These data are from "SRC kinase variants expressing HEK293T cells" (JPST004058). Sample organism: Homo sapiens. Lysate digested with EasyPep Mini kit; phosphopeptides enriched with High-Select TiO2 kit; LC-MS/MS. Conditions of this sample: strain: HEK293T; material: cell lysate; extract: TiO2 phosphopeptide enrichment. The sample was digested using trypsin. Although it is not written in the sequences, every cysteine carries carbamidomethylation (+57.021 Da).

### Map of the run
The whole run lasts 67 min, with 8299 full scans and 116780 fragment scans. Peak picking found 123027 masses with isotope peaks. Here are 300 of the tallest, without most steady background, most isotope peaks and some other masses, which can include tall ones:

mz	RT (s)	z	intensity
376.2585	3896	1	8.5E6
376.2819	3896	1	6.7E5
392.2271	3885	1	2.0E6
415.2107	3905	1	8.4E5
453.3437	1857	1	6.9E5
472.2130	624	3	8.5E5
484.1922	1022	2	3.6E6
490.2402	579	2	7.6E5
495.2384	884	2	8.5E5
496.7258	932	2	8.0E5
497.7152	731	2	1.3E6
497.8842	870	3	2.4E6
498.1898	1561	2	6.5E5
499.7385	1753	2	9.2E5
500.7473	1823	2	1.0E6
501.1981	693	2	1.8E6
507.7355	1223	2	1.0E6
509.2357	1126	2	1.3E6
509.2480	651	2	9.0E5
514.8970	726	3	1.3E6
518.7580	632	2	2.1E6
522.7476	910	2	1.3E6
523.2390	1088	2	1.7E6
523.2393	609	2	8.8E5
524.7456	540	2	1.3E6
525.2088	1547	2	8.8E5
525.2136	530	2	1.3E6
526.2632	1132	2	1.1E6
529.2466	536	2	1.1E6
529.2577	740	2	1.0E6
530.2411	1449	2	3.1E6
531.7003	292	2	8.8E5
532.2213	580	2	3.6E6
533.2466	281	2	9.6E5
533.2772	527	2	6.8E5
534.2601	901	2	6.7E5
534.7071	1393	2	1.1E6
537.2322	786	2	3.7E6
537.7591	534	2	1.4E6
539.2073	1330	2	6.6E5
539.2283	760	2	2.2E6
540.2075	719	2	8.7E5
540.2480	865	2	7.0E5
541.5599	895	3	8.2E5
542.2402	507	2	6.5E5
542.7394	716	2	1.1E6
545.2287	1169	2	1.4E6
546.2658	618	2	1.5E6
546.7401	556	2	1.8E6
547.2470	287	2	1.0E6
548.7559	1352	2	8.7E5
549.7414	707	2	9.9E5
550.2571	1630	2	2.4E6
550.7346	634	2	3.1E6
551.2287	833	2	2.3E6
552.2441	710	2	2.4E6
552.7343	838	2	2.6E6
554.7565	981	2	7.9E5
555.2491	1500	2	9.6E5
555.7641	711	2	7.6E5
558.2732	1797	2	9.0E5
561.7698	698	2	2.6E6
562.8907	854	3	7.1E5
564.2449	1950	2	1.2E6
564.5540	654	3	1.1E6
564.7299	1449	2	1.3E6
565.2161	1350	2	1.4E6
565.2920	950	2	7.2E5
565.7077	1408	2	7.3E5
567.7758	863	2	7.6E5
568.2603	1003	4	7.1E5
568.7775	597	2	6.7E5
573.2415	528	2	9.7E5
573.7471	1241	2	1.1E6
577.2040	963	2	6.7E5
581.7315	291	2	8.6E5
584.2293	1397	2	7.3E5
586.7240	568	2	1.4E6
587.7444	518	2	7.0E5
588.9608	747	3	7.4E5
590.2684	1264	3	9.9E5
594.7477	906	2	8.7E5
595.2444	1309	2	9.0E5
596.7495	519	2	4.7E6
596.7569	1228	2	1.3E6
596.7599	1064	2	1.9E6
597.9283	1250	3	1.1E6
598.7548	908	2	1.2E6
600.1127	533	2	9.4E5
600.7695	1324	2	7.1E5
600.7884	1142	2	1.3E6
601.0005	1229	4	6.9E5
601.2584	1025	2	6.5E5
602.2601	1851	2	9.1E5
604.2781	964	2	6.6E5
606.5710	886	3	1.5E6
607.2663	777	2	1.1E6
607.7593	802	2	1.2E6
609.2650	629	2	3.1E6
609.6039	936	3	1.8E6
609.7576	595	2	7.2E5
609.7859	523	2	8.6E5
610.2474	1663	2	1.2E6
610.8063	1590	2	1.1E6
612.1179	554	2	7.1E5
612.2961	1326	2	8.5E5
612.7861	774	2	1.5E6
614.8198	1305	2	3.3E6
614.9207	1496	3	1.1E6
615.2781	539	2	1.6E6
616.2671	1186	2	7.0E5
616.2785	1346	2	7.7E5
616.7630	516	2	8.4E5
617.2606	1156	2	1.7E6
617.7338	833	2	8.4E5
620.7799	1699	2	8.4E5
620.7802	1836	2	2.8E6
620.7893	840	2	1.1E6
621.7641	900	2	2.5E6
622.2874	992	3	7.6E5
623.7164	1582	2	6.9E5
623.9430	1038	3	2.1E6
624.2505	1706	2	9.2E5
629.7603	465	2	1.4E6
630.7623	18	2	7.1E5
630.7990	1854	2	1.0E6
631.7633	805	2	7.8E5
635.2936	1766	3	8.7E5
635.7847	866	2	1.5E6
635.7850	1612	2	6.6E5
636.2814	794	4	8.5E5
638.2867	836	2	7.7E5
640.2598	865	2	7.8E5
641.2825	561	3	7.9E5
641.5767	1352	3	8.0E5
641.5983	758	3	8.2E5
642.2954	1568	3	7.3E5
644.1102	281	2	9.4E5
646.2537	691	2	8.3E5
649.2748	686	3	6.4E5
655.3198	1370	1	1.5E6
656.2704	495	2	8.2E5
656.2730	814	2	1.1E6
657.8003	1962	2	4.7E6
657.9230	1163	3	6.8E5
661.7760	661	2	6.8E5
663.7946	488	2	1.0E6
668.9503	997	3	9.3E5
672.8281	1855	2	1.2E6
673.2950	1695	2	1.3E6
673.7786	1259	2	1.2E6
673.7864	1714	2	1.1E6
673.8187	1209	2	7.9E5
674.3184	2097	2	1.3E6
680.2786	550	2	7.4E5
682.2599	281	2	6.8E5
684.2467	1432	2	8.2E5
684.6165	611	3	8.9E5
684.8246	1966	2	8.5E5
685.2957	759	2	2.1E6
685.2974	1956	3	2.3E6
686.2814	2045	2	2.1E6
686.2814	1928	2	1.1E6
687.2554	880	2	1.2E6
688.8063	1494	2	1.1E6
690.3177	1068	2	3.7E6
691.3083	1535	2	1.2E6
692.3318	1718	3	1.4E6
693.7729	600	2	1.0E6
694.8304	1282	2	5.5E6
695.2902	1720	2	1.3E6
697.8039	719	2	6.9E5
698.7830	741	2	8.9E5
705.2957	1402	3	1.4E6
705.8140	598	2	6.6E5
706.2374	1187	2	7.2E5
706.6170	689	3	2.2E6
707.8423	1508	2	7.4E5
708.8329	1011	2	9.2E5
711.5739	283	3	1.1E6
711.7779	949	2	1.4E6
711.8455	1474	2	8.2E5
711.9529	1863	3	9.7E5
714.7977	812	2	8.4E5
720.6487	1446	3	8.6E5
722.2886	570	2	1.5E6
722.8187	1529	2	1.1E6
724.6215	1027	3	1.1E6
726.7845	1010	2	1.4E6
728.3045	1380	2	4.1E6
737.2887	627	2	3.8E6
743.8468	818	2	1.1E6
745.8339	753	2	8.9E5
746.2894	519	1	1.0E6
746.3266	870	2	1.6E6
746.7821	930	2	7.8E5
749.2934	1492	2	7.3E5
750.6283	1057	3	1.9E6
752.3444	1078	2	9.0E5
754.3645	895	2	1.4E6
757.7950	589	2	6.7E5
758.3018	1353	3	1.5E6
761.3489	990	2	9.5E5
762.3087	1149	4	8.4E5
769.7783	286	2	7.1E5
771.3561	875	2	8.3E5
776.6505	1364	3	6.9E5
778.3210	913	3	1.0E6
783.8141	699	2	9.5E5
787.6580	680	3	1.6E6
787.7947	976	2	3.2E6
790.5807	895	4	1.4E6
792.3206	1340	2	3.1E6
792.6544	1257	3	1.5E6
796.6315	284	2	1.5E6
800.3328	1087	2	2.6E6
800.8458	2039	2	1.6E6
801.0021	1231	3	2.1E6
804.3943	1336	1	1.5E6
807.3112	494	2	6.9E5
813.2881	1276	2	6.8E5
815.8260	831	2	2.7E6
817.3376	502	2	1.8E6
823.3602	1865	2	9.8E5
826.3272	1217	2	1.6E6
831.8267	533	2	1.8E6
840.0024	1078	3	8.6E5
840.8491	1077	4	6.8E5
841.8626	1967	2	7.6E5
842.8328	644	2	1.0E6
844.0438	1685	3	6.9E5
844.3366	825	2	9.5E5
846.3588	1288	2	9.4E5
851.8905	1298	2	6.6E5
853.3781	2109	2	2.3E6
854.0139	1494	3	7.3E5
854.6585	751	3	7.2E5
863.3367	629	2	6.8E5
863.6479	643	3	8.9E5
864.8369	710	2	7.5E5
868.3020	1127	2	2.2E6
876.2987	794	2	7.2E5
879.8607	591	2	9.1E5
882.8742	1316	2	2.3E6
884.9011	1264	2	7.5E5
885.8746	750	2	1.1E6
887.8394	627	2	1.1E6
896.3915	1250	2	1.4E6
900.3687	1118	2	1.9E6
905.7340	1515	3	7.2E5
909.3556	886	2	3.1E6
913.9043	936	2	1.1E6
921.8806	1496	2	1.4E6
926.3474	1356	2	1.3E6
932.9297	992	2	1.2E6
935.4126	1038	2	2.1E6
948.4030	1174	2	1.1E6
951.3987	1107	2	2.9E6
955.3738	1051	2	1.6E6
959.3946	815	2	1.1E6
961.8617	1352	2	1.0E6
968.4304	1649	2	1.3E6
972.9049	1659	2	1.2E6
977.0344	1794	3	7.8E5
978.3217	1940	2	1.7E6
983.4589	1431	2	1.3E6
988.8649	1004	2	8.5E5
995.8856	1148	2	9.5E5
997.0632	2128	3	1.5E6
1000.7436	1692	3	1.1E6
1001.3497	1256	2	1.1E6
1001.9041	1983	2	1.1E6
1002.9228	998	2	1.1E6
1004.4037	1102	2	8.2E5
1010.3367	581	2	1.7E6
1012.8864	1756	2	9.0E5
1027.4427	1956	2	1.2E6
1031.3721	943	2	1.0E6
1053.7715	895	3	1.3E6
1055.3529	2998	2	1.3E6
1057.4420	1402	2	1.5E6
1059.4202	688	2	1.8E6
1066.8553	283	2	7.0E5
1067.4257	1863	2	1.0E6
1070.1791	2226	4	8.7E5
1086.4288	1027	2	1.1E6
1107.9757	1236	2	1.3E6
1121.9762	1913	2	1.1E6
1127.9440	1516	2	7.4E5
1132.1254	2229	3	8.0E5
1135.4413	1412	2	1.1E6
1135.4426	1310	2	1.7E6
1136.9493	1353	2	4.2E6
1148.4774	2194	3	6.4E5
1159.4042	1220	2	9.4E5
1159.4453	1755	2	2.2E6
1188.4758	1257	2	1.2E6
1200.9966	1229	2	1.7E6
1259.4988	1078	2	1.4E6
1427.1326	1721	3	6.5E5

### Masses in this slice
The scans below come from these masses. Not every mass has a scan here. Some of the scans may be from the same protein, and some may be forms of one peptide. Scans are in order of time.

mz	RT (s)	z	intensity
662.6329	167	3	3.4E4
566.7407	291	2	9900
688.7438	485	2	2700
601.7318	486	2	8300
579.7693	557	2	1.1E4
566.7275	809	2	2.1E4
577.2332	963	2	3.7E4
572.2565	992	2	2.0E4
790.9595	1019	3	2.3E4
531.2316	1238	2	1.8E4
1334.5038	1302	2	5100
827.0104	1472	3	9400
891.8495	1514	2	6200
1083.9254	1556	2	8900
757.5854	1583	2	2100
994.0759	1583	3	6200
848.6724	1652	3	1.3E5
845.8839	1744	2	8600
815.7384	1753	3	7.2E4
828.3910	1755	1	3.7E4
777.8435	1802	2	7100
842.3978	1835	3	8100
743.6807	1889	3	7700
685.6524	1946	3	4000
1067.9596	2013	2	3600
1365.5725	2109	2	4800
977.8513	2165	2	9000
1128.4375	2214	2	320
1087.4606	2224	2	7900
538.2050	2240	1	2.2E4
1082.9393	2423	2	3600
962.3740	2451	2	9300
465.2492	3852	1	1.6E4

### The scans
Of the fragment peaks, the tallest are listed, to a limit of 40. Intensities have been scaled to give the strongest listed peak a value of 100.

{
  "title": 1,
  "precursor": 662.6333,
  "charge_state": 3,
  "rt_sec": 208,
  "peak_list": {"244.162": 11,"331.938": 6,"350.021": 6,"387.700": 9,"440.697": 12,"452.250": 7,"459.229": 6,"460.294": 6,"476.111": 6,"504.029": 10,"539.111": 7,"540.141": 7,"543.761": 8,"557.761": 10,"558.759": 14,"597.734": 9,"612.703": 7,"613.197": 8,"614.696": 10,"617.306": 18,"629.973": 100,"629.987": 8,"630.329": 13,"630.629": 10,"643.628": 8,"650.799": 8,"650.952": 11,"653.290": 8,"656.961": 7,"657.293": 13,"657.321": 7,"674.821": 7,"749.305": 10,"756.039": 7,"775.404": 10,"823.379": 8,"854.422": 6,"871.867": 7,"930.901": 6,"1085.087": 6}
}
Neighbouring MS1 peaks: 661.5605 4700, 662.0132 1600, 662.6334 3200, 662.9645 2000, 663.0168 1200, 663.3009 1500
Call: unassigned

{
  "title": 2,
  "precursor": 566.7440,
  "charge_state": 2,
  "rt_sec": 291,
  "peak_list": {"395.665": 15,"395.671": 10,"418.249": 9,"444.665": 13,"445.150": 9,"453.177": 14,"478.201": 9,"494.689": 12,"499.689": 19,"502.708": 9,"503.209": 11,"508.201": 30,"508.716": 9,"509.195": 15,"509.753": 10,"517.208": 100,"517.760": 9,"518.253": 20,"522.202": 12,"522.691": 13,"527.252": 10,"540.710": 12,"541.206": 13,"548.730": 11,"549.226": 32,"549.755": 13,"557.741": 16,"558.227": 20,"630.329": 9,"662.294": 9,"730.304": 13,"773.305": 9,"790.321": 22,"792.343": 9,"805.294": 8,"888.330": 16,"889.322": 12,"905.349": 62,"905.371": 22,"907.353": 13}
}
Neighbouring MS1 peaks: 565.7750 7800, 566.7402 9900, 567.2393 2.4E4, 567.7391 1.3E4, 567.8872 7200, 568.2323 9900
Call: VQDEY[Phospho]SRR (very high, 99%)
Protein: Synaptic vesicle glycoprotein 2A (SV2A, Q7L0J3)
Marked peaks: 395.665: y5++; 418.249: y3+; 444.665: y6-NH3++; 453.177: y6++; 508.201: y7-H2O++; 517.208: y7++; 557.741: precursor-H2O++; 558.227: precursor-NH3++; 790.321: y5+; 888.330: y6-NH3+; 905.349: y6+

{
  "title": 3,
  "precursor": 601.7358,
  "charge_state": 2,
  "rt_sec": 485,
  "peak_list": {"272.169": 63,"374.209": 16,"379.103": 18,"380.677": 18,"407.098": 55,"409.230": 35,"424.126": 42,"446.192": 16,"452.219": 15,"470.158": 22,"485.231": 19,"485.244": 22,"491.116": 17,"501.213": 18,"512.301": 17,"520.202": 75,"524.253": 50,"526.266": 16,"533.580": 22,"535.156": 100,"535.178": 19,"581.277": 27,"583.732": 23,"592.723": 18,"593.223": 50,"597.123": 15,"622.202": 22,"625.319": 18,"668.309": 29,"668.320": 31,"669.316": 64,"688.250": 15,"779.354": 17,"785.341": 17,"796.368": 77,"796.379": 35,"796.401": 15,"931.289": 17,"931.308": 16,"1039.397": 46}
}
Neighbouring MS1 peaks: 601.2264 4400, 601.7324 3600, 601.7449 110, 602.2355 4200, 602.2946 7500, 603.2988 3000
Call: YY[Phospho]QSGDHPR (very high, 99%)
Protein: Serine/threonine-protein kinase LATS1 (LATS1, O95835)
Marked peaks: 272.169: y2+; 379.103: a2+; 407.098: b2+; 409.230: y3+; 520.202: y8++; 524.253: y4+; 535.156: b3+; 581.277: y5+; 592.723: precursor-H2O++; 593.223: precursor-NH3++; 668.309: y6+; 796.368: y7+; 931.289: b7+; 1039.397: y8+

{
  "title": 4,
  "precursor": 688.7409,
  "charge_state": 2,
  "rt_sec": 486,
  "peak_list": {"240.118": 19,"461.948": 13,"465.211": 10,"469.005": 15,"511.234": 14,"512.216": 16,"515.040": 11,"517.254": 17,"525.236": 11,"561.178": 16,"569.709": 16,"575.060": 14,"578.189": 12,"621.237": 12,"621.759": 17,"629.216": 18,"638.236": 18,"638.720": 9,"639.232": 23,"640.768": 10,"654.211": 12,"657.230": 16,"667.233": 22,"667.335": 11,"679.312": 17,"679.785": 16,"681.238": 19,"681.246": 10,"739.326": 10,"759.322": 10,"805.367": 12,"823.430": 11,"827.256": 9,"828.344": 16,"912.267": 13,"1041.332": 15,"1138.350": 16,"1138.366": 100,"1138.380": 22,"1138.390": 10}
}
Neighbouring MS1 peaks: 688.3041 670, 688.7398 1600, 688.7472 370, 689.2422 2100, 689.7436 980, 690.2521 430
Call: THPESCSY[Phospho]CR (high, 90%)
Protein: Protein hinderin (KIAA1328, Q86T90)
Marked peaks: 465.211: b4+; 561.178: y8-NH3++; 578.189: y3+; 629.216: y9-H2O++; 912.267: y6+; 1041.332: y7+; 1138.366: y8+

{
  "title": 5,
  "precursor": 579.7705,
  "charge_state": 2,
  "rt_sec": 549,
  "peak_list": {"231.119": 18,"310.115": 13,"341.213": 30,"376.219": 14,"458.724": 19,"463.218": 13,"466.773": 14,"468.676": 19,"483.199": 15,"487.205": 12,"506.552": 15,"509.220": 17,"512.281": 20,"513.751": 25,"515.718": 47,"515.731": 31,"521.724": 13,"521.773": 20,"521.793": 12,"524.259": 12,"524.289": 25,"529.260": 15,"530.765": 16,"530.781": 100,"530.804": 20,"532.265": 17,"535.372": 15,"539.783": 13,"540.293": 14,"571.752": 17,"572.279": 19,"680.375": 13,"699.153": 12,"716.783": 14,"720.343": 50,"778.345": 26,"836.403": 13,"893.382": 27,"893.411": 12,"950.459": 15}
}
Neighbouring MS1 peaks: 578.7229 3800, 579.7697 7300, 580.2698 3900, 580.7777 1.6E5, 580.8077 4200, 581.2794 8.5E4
Call: KDHNVGS[Phospho]PPK (very low, 35%)
Protein: Bridge-like lipid transfer protein family member 3B (BLTP3B, A0JNW5), if the peptide is right
Marked peaks: 341.213: y3+; 515.718: y9++; 530.781: precursor-H3PO4++; 680.375: y7-H3PO4+; 720.343: b7-H3PO4+; 778.345: y7+

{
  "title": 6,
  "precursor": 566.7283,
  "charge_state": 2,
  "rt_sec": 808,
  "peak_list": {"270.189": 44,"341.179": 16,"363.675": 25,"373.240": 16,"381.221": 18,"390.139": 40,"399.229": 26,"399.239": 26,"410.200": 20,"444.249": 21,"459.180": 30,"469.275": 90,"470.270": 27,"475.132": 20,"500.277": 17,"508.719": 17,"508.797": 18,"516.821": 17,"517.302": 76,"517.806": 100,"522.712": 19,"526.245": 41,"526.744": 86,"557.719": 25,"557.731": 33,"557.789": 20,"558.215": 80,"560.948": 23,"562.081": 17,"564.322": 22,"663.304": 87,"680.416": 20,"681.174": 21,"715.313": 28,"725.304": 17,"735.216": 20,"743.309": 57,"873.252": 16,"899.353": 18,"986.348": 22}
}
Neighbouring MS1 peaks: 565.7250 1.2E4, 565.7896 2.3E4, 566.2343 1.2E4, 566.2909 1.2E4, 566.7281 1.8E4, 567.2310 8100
Call: RLETY[Phospho]Y[Phospho]K (very high, 99%)
Protein: Adenylate kinase isoenzyme 1 (AK1, P00568)
Marked peaks: 270.189: b2+; 381.221: b3-H2O+; 390.139: y2+; 399.239: b3+; 500.277: b4+; 557.719: precursor-H2O++; 558.215: precursor-NH3++; 715.313: a5+; 725.304: b5-H2O+; 743.309: b5+; 986.348: b6+

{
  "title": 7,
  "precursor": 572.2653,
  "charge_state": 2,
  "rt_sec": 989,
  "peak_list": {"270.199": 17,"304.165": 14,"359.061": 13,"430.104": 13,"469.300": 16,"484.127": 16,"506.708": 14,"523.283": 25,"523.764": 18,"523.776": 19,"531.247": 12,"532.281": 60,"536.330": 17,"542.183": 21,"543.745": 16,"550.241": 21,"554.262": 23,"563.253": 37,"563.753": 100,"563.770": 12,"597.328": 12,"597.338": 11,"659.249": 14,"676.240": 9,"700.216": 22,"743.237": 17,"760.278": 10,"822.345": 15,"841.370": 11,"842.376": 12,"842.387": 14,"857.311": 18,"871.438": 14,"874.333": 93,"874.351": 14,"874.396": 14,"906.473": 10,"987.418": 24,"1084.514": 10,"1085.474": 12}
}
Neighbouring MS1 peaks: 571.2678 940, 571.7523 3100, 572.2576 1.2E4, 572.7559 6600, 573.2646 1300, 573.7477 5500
Call: RLPTEY[Phospho]ER (very high, 99%)
Protein: MAP/microtubule affinity-regulating kinase 3 (MARK3, P27448)
Marked peaks: 304.165: y2+; 523.283: precursor-H3PO4++; 563.253: precursor-H2O++; 563.753: precursor-NH3++; 597.338: b5+; 676.240: y4+; 822.345: b6-H2O+; 857.311: y6-NH3+; 874.333: y6+; 987.418: y7+

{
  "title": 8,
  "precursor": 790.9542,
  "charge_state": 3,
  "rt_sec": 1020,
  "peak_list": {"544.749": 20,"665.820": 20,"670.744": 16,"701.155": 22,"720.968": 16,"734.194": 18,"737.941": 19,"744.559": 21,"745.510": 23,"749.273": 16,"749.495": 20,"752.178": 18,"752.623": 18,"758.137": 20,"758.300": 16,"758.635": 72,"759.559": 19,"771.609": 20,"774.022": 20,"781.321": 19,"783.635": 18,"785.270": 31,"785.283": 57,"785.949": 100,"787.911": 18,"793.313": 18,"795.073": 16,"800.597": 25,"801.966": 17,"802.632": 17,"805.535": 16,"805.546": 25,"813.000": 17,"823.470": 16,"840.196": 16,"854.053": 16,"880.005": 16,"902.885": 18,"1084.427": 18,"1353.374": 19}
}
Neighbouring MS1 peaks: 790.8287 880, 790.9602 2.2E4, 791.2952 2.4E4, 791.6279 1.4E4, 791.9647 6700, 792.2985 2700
Call: no confident match

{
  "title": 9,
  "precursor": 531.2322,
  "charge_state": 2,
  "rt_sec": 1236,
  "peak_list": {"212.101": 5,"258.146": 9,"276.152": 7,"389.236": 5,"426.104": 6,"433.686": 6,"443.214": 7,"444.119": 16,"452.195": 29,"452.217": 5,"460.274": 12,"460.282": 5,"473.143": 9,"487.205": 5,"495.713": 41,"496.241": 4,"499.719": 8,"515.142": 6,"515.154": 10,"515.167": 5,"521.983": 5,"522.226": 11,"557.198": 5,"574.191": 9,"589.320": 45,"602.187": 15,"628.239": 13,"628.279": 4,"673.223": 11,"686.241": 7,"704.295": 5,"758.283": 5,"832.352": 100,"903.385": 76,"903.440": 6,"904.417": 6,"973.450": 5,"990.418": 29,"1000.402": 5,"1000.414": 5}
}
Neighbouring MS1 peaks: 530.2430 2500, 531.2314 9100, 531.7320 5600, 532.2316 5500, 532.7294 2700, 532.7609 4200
Call: ASAY[Phospho]EALEK (very high, 99%)
Protein: Mitochondrial import receptor subunit TOM34 (TOMM34, Q15785)
Marked peaks: 212.101: b3-H2O+; 258.146: y2-H2O+; 276.152: y2+; 389.236: y3+; 426.104: internal AY[Phospho]E-H2O; 443.214: internal EALE; 444.119: internal AY[Phospho]E; 452.195: y7++; 460.274: y4+; 473.143: b4+; 495.713: y8++; 515.154: internal AY[Phospho]EA; 522.226: precursor-H2O++; 557.198: internal Y[Phospho]EAL; 574.191: a5+; 589.320: y5+; 602.187: b5+; 673.223: b6+; 832.352: y6+; 903.385: y7+; 990.418: y8+

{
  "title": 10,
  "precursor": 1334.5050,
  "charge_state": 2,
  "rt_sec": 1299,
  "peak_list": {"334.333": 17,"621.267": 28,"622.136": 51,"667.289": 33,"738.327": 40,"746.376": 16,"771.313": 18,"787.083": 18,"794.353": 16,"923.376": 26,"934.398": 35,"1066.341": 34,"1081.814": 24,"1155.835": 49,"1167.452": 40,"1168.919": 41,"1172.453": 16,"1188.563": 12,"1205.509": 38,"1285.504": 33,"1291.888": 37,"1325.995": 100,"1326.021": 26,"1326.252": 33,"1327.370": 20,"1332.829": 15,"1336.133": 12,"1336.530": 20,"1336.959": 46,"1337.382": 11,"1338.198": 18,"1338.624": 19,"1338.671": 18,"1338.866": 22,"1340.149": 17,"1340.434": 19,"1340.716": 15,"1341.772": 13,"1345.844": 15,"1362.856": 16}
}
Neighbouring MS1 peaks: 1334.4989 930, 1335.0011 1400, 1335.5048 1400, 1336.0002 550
Call: LSSNCSGVEGDVT[Phospho]DEDEGAEM[Oxidation]SQR (low, 40%); or LSSNCS[Phospho]GVEGDVTDEDEGAEM[Oxidation]SQR (very low, 10%); or LS[Phospho]SNCSGVEGDVTDEDEGAEM[Oxidation]SQR (very low, 5%); or LSS[Phospho]NCSGVEGDVTDEDEGAEM[Oxidation]SQR (very low, 5%)
Protein: Inactive phospholipase C-like protein 2 (PLCL2, Q9UPR0), if the peptide is right
Marked peaks (best match): 794.353: y7+; 923.376: y8+; 934.398: b9+; 1167.452: y10+; 1205.509: b12+; 1285.504: precursor-H3PO4++; 1325.995: precursor-NH3++

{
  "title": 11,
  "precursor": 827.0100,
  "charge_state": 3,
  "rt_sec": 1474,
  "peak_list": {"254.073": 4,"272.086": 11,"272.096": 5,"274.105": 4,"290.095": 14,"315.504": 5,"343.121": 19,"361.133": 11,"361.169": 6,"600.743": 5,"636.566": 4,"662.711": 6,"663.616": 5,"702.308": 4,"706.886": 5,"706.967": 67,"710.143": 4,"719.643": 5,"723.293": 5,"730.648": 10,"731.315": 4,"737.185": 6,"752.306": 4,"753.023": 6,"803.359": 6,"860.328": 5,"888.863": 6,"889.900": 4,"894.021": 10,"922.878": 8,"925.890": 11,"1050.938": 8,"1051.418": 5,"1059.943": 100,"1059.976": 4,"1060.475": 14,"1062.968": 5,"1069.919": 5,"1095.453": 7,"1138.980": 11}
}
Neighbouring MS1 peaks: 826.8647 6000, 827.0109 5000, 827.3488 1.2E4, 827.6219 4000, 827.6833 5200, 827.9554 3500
Call: DSSAPSSASSSVTDLY[Phospho]CTPHSSR (low, 40%); or DSSAPSSASSSVTDLYCT[Phospho]PHSSR (very low, 10%)
Protein: Isoform 3 of COP9 signalosome complex subunit 1 (GPS1, Q13098-6), if the peptide is right
Marked peaks (best match): 272.086: b3-H2O+; 290.095: b3+; 343.121: b4-H2O+; 361.133: b4+; 361.169: internal SSSV; 600.743: y9++; 888.863: y15++; 1050.938: y19-H2O++; 1051.418: y19-NH3++; 1059.943: y19++; 1095.453: y20++; 1138.980: y21++

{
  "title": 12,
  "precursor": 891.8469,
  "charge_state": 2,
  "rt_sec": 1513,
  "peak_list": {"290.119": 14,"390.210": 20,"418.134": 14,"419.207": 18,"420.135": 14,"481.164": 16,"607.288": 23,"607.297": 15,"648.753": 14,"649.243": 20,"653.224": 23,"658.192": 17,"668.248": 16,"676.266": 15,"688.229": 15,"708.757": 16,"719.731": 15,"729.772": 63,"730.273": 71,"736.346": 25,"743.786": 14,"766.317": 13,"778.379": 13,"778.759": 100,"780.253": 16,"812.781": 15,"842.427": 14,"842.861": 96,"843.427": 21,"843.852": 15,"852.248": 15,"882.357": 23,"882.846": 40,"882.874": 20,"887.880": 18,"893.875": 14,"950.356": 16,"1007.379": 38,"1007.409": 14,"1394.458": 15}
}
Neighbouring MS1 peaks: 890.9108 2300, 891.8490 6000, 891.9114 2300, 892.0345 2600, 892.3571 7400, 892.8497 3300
Call: LLYGCAGS[Phospho]DSECSAGR (high, 85%)
Protein: Dapper homolog 3 (DACT3, Q96B18)
Marked peaks: 390.210: y4+; 607.288: b5+; 688.229: y13-H2O++; 729.772: y14-H3PO4++; 730.273: y14-H3PO4++ iso1; 766.317: y7+; 778.759: y14++; 842.861: precursor-H3PO4++; 882.846: precursor-H2O++; 950.356: y9-H3PO4+; 1007.379: y10-H3PO4+

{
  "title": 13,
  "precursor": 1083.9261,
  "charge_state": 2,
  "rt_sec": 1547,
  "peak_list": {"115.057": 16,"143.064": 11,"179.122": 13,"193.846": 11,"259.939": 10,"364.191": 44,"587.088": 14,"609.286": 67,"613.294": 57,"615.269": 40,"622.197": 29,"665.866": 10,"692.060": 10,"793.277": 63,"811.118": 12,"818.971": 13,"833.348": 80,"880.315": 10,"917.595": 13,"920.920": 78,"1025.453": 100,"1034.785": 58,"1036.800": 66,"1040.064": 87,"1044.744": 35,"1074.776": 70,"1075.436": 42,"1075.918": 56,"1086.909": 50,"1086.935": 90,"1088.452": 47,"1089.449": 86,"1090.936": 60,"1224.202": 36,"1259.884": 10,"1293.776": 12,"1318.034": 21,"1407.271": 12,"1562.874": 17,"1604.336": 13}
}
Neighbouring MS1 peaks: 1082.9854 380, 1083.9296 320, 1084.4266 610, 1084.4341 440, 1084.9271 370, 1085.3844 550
Call: no confident match

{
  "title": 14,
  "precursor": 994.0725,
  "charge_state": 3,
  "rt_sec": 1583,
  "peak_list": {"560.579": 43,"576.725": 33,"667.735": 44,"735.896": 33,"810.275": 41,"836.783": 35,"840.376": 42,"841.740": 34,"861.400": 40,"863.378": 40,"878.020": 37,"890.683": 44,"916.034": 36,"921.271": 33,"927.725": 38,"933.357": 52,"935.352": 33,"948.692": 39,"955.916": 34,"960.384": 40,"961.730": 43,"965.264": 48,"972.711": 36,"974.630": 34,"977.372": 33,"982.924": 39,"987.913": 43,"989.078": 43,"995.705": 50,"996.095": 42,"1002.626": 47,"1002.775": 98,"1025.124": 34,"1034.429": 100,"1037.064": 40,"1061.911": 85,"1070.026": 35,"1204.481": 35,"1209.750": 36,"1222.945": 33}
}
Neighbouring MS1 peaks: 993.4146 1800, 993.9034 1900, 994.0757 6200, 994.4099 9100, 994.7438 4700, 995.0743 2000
Call: ALEEGDGSVSGSS[Phospho]PRSDIS[Phospho]QPASQDGMR (very low, 10%); or ALEEGDGSVSGS[Phospho]SPRSDIS[Phospho]QPASQDGMR (very low, 10%); or ALEEGDGSVSGSSPRS[Phospho]DIS[Phospho]QPASQDGMR (very low, 10%); or ALEEGDGSVSGS[Phospho]S[Phospho]PRSDISQPASQDGMR (very low, 5%)
Protein: Formin-binding protein 4 (FNBP4, Q8N3X1), if the peptide is right
Marked peaks (best match): 840.376: b9-H2O+; 861.400: y8+; 1061.911: y19++

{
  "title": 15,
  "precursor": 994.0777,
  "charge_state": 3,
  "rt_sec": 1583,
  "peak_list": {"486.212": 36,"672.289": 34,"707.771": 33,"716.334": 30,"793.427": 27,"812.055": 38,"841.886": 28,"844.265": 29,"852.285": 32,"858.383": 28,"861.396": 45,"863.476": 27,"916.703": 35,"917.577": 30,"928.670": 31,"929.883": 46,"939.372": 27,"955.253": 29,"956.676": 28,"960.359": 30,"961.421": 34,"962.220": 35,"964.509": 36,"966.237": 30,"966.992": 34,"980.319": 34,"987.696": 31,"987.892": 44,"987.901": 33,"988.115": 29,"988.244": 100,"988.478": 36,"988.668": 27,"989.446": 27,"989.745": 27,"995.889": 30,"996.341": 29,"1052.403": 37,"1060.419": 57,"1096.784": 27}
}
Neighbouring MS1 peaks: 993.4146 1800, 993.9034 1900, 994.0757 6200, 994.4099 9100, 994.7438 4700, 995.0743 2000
Call: ALEEGDGSVS[Phospho]GSSPRSDIS[Phospho]QPASQDGMR (very low, 5%); or ALEEGDGSVSGSS[Phospho]PRSDIS[Phospho]QPASQDGMR (very low, 5%); or ALEEGDGSVSGSSPRS[Phospho]DIS[Phospho]QPASQDGMR (very low, 5%); or ALEEGDGSVSGS[Phospho]SPRSDIS[Phospho]QPASQDGMR (very low, 5%)
Protein: Formin-binding protein 4 (FNBP4, Q8N3X1), if the peptide is right
Marked peaks (best match): 486.212: y9-H2O++; 672.289: b7+; 858.383: b9+; 861.396: y8+; 961.421: precursor-H3PO4+++; 989.446: y9+; 1060.419: b20++

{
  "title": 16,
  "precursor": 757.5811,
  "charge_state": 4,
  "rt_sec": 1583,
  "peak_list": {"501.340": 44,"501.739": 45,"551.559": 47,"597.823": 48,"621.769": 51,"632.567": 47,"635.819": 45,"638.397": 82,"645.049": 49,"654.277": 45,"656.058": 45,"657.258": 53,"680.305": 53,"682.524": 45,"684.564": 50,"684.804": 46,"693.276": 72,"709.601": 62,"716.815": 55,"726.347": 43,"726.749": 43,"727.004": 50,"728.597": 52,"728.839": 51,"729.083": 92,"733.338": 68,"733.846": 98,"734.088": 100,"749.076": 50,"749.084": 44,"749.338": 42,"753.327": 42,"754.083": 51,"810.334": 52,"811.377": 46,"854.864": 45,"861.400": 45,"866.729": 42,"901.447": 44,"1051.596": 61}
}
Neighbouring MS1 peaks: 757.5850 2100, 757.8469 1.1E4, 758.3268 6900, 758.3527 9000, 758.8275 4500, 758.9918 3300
Call: YEHANDDKS[Phospho]SLKS[Phospho]DPEGENIHAGLLK (very low, 20%); or YEHANDDKSS[Phospho]LKS[Phospho]DPEGENIHAGLLK (very low, 15%); or YEHANDDKS[Phospho]S[Phospho]LKSDPEGENIHAGLLK (very low, 5%); or Y[Phospho]EHANDDKS[Phospho]SLKSDPEGENIHAGLLK (very low, 5%)
Protein: Pyridoxal-dependent decarboxylase domain-containing protein 1 (PDXDC1, Q6P996), if the peptide is right
Marked peaks (best match): 501.340: y5+; 621.769: b11-H3PO4++; 638.397: y6+; 716.815: y25++++; 753.327: precursor-NH3++++; 866.729: y23+++; 1051.596: y10+

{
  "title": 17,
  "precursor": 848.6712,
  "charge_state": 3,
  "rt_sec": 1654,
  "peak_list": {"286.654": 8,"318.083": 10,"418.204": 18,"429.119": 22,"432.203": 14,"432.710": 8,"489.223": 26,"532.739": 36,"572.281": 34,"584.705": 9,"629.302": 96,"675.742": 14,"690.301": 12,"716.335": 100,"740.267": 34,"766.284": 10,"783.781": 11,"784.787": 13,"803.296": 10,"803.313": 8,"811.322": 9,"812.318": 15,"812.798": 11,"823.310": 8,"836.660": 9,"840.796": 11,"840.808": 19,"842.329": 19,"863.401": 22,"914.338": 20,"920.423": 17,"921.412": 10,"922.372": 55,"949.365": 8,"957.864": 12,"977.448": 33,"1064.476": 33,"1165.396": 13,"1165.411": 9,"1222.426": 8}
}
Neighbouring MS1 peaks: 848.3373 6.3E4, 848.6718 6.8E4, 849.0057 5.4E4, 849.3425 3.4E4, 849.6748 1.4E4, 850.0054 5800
Call: RGSTTSIPS[Phospho]PQS[Phospho]DGGDPNQPDDR (very low, 15%); or ASRRGAEEEEEEEDDDSGEEM[Oxidation]K isolated at M+1 (very low, 15%); or RGSTTS[Phospho]IPS[Phospho]PQSDGGDPNQPDDR (very low, 10%); or RGSTTS[Phospho]IPSPQS[Phospho]DGGDPNQPDDR (very low, 5%)
Protein: Nucleotidyltransferase MB21D2 (MB21D2, Q8IYB1), if the peptide is right
Marked peaks (best match): 532.739: b10++; 572.281: b6-H2O+; 766.284: b14++; 949.365: b18-NH3++; 957.864: b18++; 1064.476: b10+

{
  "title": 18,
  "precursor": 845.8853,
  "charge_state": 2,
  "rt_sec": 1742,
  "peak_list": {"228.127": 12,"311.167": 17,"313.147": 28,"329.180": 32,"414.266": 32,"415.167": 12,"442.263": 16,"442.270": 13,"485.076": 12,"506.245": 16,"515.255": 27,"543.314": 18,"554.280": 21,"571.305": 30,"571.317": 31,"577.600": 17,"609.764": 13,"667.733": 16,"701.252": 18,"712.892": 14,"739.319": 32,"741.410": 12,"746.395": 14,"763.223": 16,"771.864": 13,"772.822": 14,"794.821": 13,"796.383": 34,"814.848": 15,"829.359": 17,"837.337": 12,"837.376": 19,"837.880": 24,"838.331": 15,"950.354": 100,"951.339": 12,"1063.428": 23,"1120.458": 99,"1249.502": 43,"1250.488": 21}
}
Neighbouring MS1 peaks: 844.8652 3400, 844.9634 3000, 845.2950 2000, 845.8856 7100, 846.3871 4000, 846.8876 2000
Call: LTNLEGIY[Phospho]NSETEK (high, 90%)
Protein: Unconventional myosin-Va (MYO5A, Q9Y4I1)
Marked peaks: 311.167: b3-H2O+; 329.180: b3+; 414.266: a4+; 442.263: b4+; 506.245: y4+; 543.314: a5+; 554.280: b5-NH3+; 571.305: b5+; 741.410: b7+; 837.376: precursor-NH3++; 837.880: precursor-NH3++ iso1; 950.354: y7+; 1063.428: y8+; 1120.458: y9+; 1249.502: y10+

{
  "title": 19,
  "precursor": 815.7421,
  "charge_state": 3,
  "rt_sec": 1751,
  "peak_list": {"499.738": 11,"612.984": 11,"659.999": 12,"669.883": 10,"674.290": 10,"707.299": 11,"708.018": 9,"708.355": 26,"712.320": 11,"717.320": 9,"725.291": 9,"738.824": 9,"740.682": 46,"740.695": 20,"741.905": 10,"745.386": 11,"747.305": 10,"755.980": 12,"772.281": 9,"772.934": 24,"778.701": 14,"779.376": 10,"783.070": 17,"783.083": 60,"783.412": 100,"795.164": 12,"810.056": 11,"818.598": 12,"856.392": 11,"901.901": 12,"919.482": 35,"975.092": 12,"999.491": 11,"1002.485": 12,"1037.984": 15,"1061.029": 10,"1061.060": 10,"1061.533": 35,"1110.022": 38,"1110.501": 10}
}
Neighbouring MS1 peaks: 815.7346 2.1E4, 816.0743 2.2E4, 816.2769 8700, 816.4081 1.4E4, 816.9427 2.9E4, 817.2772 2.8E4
Call: ILGSAS[Phospho]PEEEQEKPILDRPTR (low, 45%); or ILGSASPEEEQEKPILDRPT[Phospho]R (very low, 15%)
Protein: SUZ RNA-binding domain-containing (SZRD1, Q7Z422), if the peptide is right
Marked peaks (best match): 783.083: precursor-H3PO4+++; 783.412: precursor-H3PO4+++ iso1; 810.056: precursor-NH3+++; 1002.485: y16++; 1037.984: y17++; 1061.029: y19-H3PO4++; 1110.022: y19++

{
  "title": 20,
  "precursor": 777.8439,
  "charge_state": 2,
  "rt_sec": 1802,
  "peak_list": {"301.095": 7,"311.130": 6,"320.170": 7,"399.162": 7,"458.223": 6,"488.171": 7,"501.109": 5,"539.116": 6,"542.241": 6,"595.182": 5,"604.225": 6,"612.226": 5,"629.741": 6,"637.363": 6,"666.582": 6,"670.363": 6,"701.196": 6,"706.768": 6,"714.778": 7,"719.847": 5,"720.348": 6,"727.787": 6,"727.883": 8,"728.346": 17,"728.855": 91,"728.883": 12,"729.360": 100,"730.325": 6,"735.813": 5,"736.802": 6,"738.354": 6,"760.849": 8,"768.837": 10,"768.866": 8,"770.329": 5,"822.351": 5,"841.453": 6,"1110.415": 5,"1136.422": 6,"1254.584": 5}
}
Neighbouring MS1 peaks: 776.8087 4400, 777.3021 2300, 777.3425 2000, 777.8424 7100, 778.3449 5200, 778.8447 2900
Call: RYS[Phospho]GNMEYVISR (low, 50%)
Protein: Serine/threonine-protein kinase LATS1 (LATS1, O95835), if the peptide is right
Marked peaks: 320.170: b2+; 637.363: y5+; 728.855: precursor-H3PO4++; 729.360: precursor-H3PO4++ iso1; 768.837: precursor-H2O++

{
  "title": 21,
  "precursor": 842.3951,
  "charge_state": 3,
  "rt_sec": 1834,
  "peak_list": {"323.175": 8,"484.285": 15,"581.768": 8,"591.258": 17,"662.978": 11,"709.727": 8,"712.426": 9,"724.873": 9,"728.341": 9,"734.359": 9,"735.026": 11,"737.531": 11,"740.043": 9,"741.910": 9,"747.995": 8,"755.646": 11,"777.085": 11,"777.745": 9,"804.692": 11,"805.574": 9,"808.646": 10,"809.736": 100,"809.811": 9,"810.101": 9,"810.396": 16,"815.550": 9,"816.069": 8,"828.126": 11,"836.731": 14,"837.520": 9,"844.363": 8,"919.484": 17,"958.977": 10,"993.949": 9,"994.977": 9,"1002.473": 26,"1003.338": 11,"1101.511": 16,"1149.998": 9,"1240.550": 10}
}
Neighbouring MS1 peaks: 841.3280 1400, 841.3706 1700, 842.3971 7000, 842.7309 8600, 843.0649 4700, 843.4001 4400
Call: ILGS[Phospho]AS[Phospho]PEEEQEKPILDRPTR (low, 60%)
Protein: SUZ RNA-binding domain-containing (SZRD1, Q7Z422), if the peptide is right
Marked peaks: 484.285: y8++; 591.258: b6-H3PO4+; 747.995: y18+++; 809.736: precursor-H3PO4+++; 836.731: precursor-NH3+++; 993.949: y16-NH3++; 1002.473: y16++; 1149.998: y19++

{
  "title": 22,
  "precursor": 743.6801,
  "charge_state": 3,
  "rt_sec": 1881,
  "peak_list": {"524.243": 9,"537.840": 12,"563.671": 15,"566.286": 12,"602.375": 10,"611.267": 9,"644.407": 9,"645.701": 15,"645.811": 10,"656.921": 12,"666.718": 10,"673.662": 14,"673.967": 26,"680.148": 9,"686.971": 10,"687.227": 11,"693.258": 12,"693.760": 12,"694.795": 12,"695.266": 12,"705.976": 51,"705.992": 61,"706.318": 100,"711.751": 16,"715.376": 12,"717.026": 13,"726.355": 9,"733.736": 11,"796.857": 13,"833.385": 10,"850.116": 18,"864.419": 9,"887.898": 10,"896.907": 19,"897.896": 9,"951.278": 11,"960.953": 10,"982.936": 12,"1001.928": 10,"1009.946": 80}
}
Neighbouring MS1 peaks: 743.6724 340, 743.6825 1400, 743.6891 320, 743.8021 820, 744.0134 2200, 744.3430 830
Call: LPPEEASPY[Phospho]VVDHGESGPLR (moderate, 80%); or LPPEEAS[Phospho]PYVVDHGESGPLR (very low, 10%)
Protein: Protein transport protein Sec24C (SEC24C, P53992)
Marked peaks (best match): 566.286: b5+; 611.267: internal PPEEAS; 705.992: y19+++; 715.376: y7+; 796.857: y14++; 887.898: y16-H2O++; 896.907: y16++; 1009.946: y18++

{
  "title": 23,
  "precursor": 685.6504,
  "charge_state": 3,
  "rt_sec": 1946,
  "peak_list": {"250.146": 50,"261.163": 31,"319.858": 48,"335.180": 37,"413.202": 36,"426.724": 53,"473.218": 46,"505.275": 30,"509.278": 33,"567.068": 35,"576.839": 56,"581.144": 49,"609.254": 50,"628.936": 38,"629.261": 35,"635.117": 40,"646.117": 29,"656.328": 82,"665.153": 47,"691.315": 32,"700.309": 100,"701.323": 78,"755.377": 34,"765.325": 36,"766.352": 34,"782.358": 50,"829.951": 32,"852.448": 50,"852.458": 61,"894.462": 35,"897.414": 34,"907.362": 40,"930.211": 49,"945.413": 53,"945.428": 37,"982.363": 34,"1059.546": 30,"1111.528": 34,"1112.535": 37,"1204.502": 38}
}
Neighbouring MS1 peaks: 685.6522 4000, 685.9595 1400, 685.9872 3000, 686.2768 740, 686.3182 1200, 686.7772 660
Call: DKPSVEPVEEYDYEDLK (high, 90%)
Protein: HBS1-like protein (HBS1L, Q9Y450)
Marked peaks: 413.202: internal PSVE; 426.724: b8++; 473.218: y7++; 509.278: b5-H2O+; 656.328: b6+; 691.315: y11-H2O++; 700.309: y11++; 765.325: y6-NH3+; 782.358: y6+; 852.448: b8+; 897.414: y15-H2O++; 945.413: y7+

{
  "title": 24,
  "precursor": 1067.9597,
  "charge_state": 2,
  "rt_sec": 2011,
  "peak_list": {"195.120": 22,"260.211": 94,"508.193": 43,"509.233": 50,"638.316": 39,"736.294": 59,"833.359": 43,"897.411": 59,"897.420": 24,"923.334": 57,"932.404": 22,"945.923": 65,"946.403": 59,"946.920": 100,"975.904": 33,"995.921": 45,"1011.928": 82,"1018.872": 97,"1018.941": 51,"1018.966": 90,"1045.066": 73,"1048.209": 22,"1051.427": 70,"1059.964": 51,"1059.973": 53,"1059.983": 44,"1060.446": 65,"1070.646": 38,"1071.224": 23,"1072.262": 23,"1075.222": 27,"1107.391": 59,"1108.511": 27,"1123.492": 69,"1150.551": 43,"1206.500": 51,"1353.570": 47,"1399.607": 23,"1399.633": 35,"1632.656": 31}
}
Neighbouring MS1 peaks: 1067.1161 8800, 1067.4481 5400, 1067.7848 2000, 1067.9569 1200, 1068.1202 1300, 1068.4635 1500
Call: DKPS[Phospho]VEPVEEYDYEDLK (high, 90%)
Protein: HBS1-like protein (HBS1L, Q9Y450)
Marked peaks: 638.316: b6-H3PO4+; 736.294: b6+; 897.411: y15-H3PO4++; 945.923: b16-H3PO4++; 946.403: y15++; 1018.966: precursor-H3PO4++; 1353.570: b11+; 1399.633: y11+

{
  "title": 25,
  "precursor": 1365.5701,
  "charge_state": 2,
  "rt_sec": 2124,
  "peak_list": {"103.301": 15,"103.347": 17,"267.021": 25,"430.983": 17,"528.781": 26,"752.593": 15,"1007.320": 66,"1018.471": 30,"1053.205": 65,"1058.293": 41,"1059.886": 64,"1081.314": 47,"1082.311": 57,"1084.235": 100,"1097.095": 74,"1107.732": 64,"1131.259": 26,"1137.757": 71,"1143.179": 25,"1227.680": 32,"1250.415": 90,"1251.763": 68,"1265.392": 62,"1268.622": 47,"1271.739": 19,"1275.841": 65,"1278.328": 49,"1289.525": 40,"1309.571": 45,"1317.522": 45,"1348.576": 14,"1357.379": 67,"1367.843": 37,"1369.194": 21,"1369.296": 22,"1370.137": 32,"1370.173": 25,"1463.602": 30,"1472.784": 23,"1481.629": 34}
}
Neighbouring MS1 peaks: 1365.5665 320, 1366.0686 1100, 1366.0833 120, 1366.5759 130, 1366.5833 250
Call: no confident match

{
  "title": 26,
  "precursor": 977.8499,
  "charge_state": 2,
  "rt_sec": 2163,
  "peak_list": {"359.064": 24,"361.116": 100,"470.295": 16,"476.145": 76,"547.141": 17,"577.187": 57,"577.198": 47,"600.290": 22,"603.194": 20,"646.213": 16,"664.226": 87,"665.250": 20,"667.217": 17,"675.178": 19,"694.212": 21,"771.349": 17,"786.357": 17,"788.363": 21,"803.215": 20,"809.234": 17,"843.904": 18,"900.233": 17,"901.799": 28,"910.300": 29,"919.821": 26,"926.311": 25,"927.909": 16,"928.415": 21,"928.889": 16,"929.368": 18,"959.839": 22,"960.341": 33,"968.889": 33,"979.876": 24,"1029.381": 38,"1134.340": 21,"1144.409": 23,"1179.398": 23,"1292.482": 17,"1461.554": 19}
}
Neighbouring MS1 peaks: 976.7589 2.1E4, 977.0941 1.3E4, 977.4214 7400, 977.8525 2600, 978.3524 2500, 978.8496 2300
Call: IIEEDDAY[Phospho]DFSTDY[Phospho]V (very high, 99%)
Protein: Guanine nucleotide-binding protein-like 3 (GNL3, Q9BVP2)
Marked peaks: 359.064: internal Y[Phospho]D; 361.116: y2+; 476.145: y3+; 547.141: internal STDY[Phospho]; 577.187: y4+; 600.290: b5+; 646.213: y5-H2O+; 664.226: y5+; 786.357: b7+; 926.311: y7+; 1029.381: b8+; 1144.409: b9+; 1461.554: b12-H2O+

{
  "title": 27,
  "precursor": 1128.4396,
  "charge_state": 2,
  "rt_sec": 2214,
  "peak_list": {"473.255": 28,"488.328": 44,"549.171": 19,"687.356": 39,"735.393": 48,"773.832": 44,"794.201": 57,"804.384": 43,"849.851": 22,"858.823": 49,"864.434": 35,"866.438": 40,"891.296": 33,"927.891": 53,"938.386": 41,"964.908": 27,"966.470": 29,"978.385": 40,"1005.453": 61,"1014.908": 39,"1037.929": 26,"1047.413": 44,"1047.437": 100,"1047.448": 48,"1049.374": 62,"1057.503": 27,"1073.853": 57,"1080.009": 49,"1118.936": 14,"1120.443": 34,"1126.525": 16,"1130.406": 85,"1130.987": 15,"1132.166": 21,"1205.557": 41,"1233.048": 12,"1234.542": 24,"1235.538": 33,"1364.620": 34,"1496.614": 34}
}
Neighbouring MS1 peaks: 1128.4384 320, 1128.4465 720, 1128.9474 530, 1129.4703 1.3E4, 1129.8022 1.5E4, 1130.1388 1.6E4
Call: CEEEDVEMSEDAYT[Phospho]VLTR (very low, 25%); or CEEEDVEMSEDAYTVLT[Phospho]R (very low, 15%); or CEEEDVEMSEDAY[Phospho]TVLTR (very low, 10%); or CEEEDVEMS[Phospho]EDAYTVLTR (very low, 5%)
Protein: RuvB-like 2 (RUVBL2, Q9Y230), if the peptide is right
Marked peaks (best match): 488.328: y4+; 891.296: b7+; 1234.542: y10+; 1235.538: y10+ iso1

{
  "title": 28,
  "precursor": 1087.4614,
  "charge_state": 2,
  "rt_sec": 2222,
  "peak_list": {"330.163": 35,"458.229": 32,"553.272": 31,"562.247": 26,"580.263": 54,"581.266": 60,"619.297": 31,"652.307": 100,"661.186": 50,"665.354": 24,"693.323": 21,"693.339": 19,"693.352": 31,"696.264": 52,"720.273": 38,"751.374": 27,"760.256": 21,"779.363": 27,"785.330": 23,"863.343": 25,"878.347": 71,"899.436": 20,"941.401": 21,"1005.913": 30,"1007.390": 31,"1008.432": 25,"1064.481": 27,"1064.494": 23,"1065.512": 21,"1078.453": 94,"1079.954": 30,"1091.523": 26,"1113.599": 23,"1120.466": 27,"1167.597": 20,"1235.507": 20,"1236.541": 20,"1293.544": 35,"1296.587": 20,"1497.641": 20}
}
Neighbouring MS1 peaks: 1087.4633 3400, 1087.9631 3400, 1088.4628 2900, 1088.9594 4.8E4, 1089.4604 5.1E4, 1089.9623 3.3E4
Call: YSESLLCSNLESATY[Phospho]SNR (low, 55%); or YSESLLCSNLESATYS[Phospho]NR (very low, 25%)
Protein: Mitochondrial import receptor subunit TOM34 (TOMM34, Q15785)
Marked peaks (best match): 562.247: b5-H2O+; 580.263: b5+; 665.354: a6+; 693.352: b6+; 720.273: y5+; 878.347: y7+; 1007.390: y8+; 1078.453: precursor-H2O++; 1120.466: y9+; 1296.587: b11+

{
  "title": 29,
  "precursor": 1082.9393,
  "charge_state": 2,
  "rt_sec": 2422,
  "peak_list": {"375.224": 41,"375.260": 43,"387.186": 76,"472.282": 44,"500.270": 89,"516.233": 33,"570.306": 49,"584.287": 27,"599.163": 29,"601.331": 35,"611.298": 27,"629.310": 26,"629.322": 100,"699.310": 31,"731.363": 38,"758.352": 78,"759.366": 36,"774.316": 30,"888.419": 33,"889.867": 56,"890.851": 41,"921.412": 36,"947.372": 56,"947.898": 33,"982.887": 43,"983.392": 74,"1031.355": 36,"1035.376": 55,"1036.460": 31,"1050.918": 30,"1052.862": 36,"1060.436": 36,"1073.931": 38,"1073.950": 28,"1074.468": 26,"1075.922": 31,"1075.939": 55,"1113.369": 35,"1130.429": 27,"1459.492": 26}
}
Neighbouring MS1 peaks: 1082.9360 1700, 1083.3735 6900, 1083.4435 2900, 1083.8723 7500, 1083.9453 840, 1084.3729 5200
Call: SLADIEEEY[Phospho]NY[Phospho]GFVVEK (very high, 99%)
Protein: Multivesicular body subunit 12A (MVB12A, Q96EY5)
Marked peaks: 375.224: y3+; 387.186: b4+; 500.270: b5+; 611.298: b6-H2O+; 629.310: b6+; 758.352: b7+; 889.867: y13++; 921.412: y7+; 947.372: y14++; 982.887: y15++; 983.392: y15++ iso1; 1073.931: precursor-H2O++; 1130.429: b9+

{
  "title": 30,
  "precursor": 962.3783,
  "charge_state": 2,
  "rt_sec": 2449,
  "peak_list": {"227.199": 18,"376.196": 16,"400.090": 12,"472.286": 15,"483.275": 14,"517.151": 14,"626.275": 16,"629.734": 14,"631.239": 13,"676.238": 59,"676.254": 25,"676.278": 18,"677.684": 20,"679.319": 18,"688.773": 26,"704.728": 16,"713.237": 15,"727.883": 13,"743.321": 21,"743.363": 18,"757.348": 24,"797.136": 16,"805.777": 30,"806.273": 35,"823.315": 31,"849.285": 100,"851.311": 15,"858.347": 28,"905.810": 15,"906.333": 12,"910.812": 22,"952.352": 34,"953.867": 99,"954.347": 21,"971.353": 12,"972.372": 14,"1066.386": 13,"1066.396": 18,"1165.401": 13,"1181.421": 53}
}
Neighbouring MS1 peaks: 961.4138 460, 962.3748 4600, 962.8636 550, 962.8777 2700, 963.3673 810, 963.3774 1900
Call: LISWY[Phospho]DNEFGY[Phospho]SNR (high, 95%)
Protein: Glyceraldehyde-3-phosphate dehydrogenase (GAPDH, P04406)
Marked peaks: 376.196: y3+; 517.151: internal SWY[Phospho]; 676.238: y5+; 743.321: b5+; 805.777: y11++; 806.273: y6-NH3+; 823.315: y6+; 849.285: y12++; 858.347: b6+; 952.352: y7+; 953.867: precursor-NH3++; 972.372: b7+; 1066.396: y8+; 1181.421: y9+

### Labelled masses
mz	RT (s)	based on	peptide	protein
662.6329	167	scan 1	unknown	-
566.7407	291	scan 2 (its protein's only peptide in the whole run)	VQDEY[Phospho]SRR	SV2A (rests on one peptide)
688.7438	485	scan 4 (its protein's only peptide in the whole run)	THPESCSY[Phospho]CR	KIAA1328 (rests on one peptide)
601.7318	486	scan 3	YY[Phospho]QSGDHPR	LATS1
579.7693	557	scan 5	KDHNVGS[Phospho]PPK (only a guess)	BLTP3B, if the peptide is right
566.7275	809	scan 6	RLETY[Phospho]Y[Phospho]K	AK1
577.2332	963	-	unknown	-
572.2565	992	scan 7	RLPTEY[Phospho]ER	MARK3
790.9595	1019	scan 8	unknown	-
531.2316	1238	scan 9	ASAY[Phospho]EALEK	TOMM34
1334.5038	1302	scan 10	LSSNCSGVEGDVT[Phospho]DEDEGAEM[Oxidation]SQR (only a guess)	PLCL2, if the peptide is right
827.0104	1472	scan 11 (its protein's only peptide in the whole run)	DSSAPSSASSSVTDLY[Phospho]CTPHSSR (only a guess)	GPS1, if the peptide is right (rests on one peptide)
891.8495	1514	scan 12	LLYGCAGS[Phospho]DSECSAGR	DACT3
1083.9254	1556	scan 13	unknown	-
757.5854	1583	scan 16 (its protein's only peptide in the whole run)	YEHANDDKS[Phospho]SLKS[Phospho]DPEGENIHAGLLK (only a guess)	PDXDC1, if the peptide is right (rests on one peptide)
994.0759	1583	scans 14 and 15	ALEEGDGSVSGSS[Phospho]PRSDIS[Phospho]QPASQDGMR (only a guess)	FNBP4, if the peptide is right
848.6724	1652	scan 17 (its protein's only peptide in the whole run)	RGSTTSIPS[Phospho]PQS[Phospho]DGGDPNQPDDR (only a guess)	MB21D2, if the peptide is right (rests on one peptide)
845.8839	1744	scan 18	LTNLEGIY[Phospho]NSETEK	MYO5A
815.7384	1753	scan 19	ILGSAS[Phospho]PEEEQEKPILDRPTR (only a guess)	SZRD1, if the peptide is right
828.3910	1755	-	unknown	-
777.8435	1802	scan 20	RYS[Phospho]GNMEYVISR (uncertain)	LATS1, if the peptide is right
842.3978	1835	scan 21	ILGS[Phospho]AS[Phospho]PEEEQEKPILDRPTR (uncertain)	SZRD1, if the peptide is right
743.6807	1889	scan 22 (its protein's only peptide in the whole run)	LPPEEASPY[Phospho]VVDHGESGPLR (site uncertain)	SEC24C (rests on one peptide)
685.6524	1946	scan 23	DKPSVEPVEEYDYEDLK	HBS1L
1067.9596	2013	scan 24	DKPS[Phospho]VEPVEEYDYEDLK	HBS1L
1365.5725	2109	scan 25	unknown	-
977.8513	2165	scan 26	IIEEDDAY[Phospho]DFSTDY[Phospho]V	GNL3
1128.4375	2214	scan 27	CEEEDVEMSEDAYT[Phospho]VLTR (only a guess)	RUVBL2, if the peptide is right
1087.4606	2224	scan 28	YSESLLCSNLESATY[Phospho]SNR (site uncertain)	TOMM34
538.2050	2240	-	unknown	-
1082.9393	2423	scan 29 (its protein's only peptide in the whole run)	SLADIEEEY[Phospho]NY[Phospho]GFVVEK	MVB12A (rests on one peptide)
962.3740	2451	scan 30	LISWY[Phospho]DNEFGY[Phospho]SNR	GAPDH
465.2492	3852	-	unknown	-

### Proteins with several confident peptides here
- Scans 9 and 28: 2 peptides of Mitochondrial import receptor subunit TOM34 (TOMM34, Q15785). These scans cover residues 92-100 and 216-233 of its 309 residues.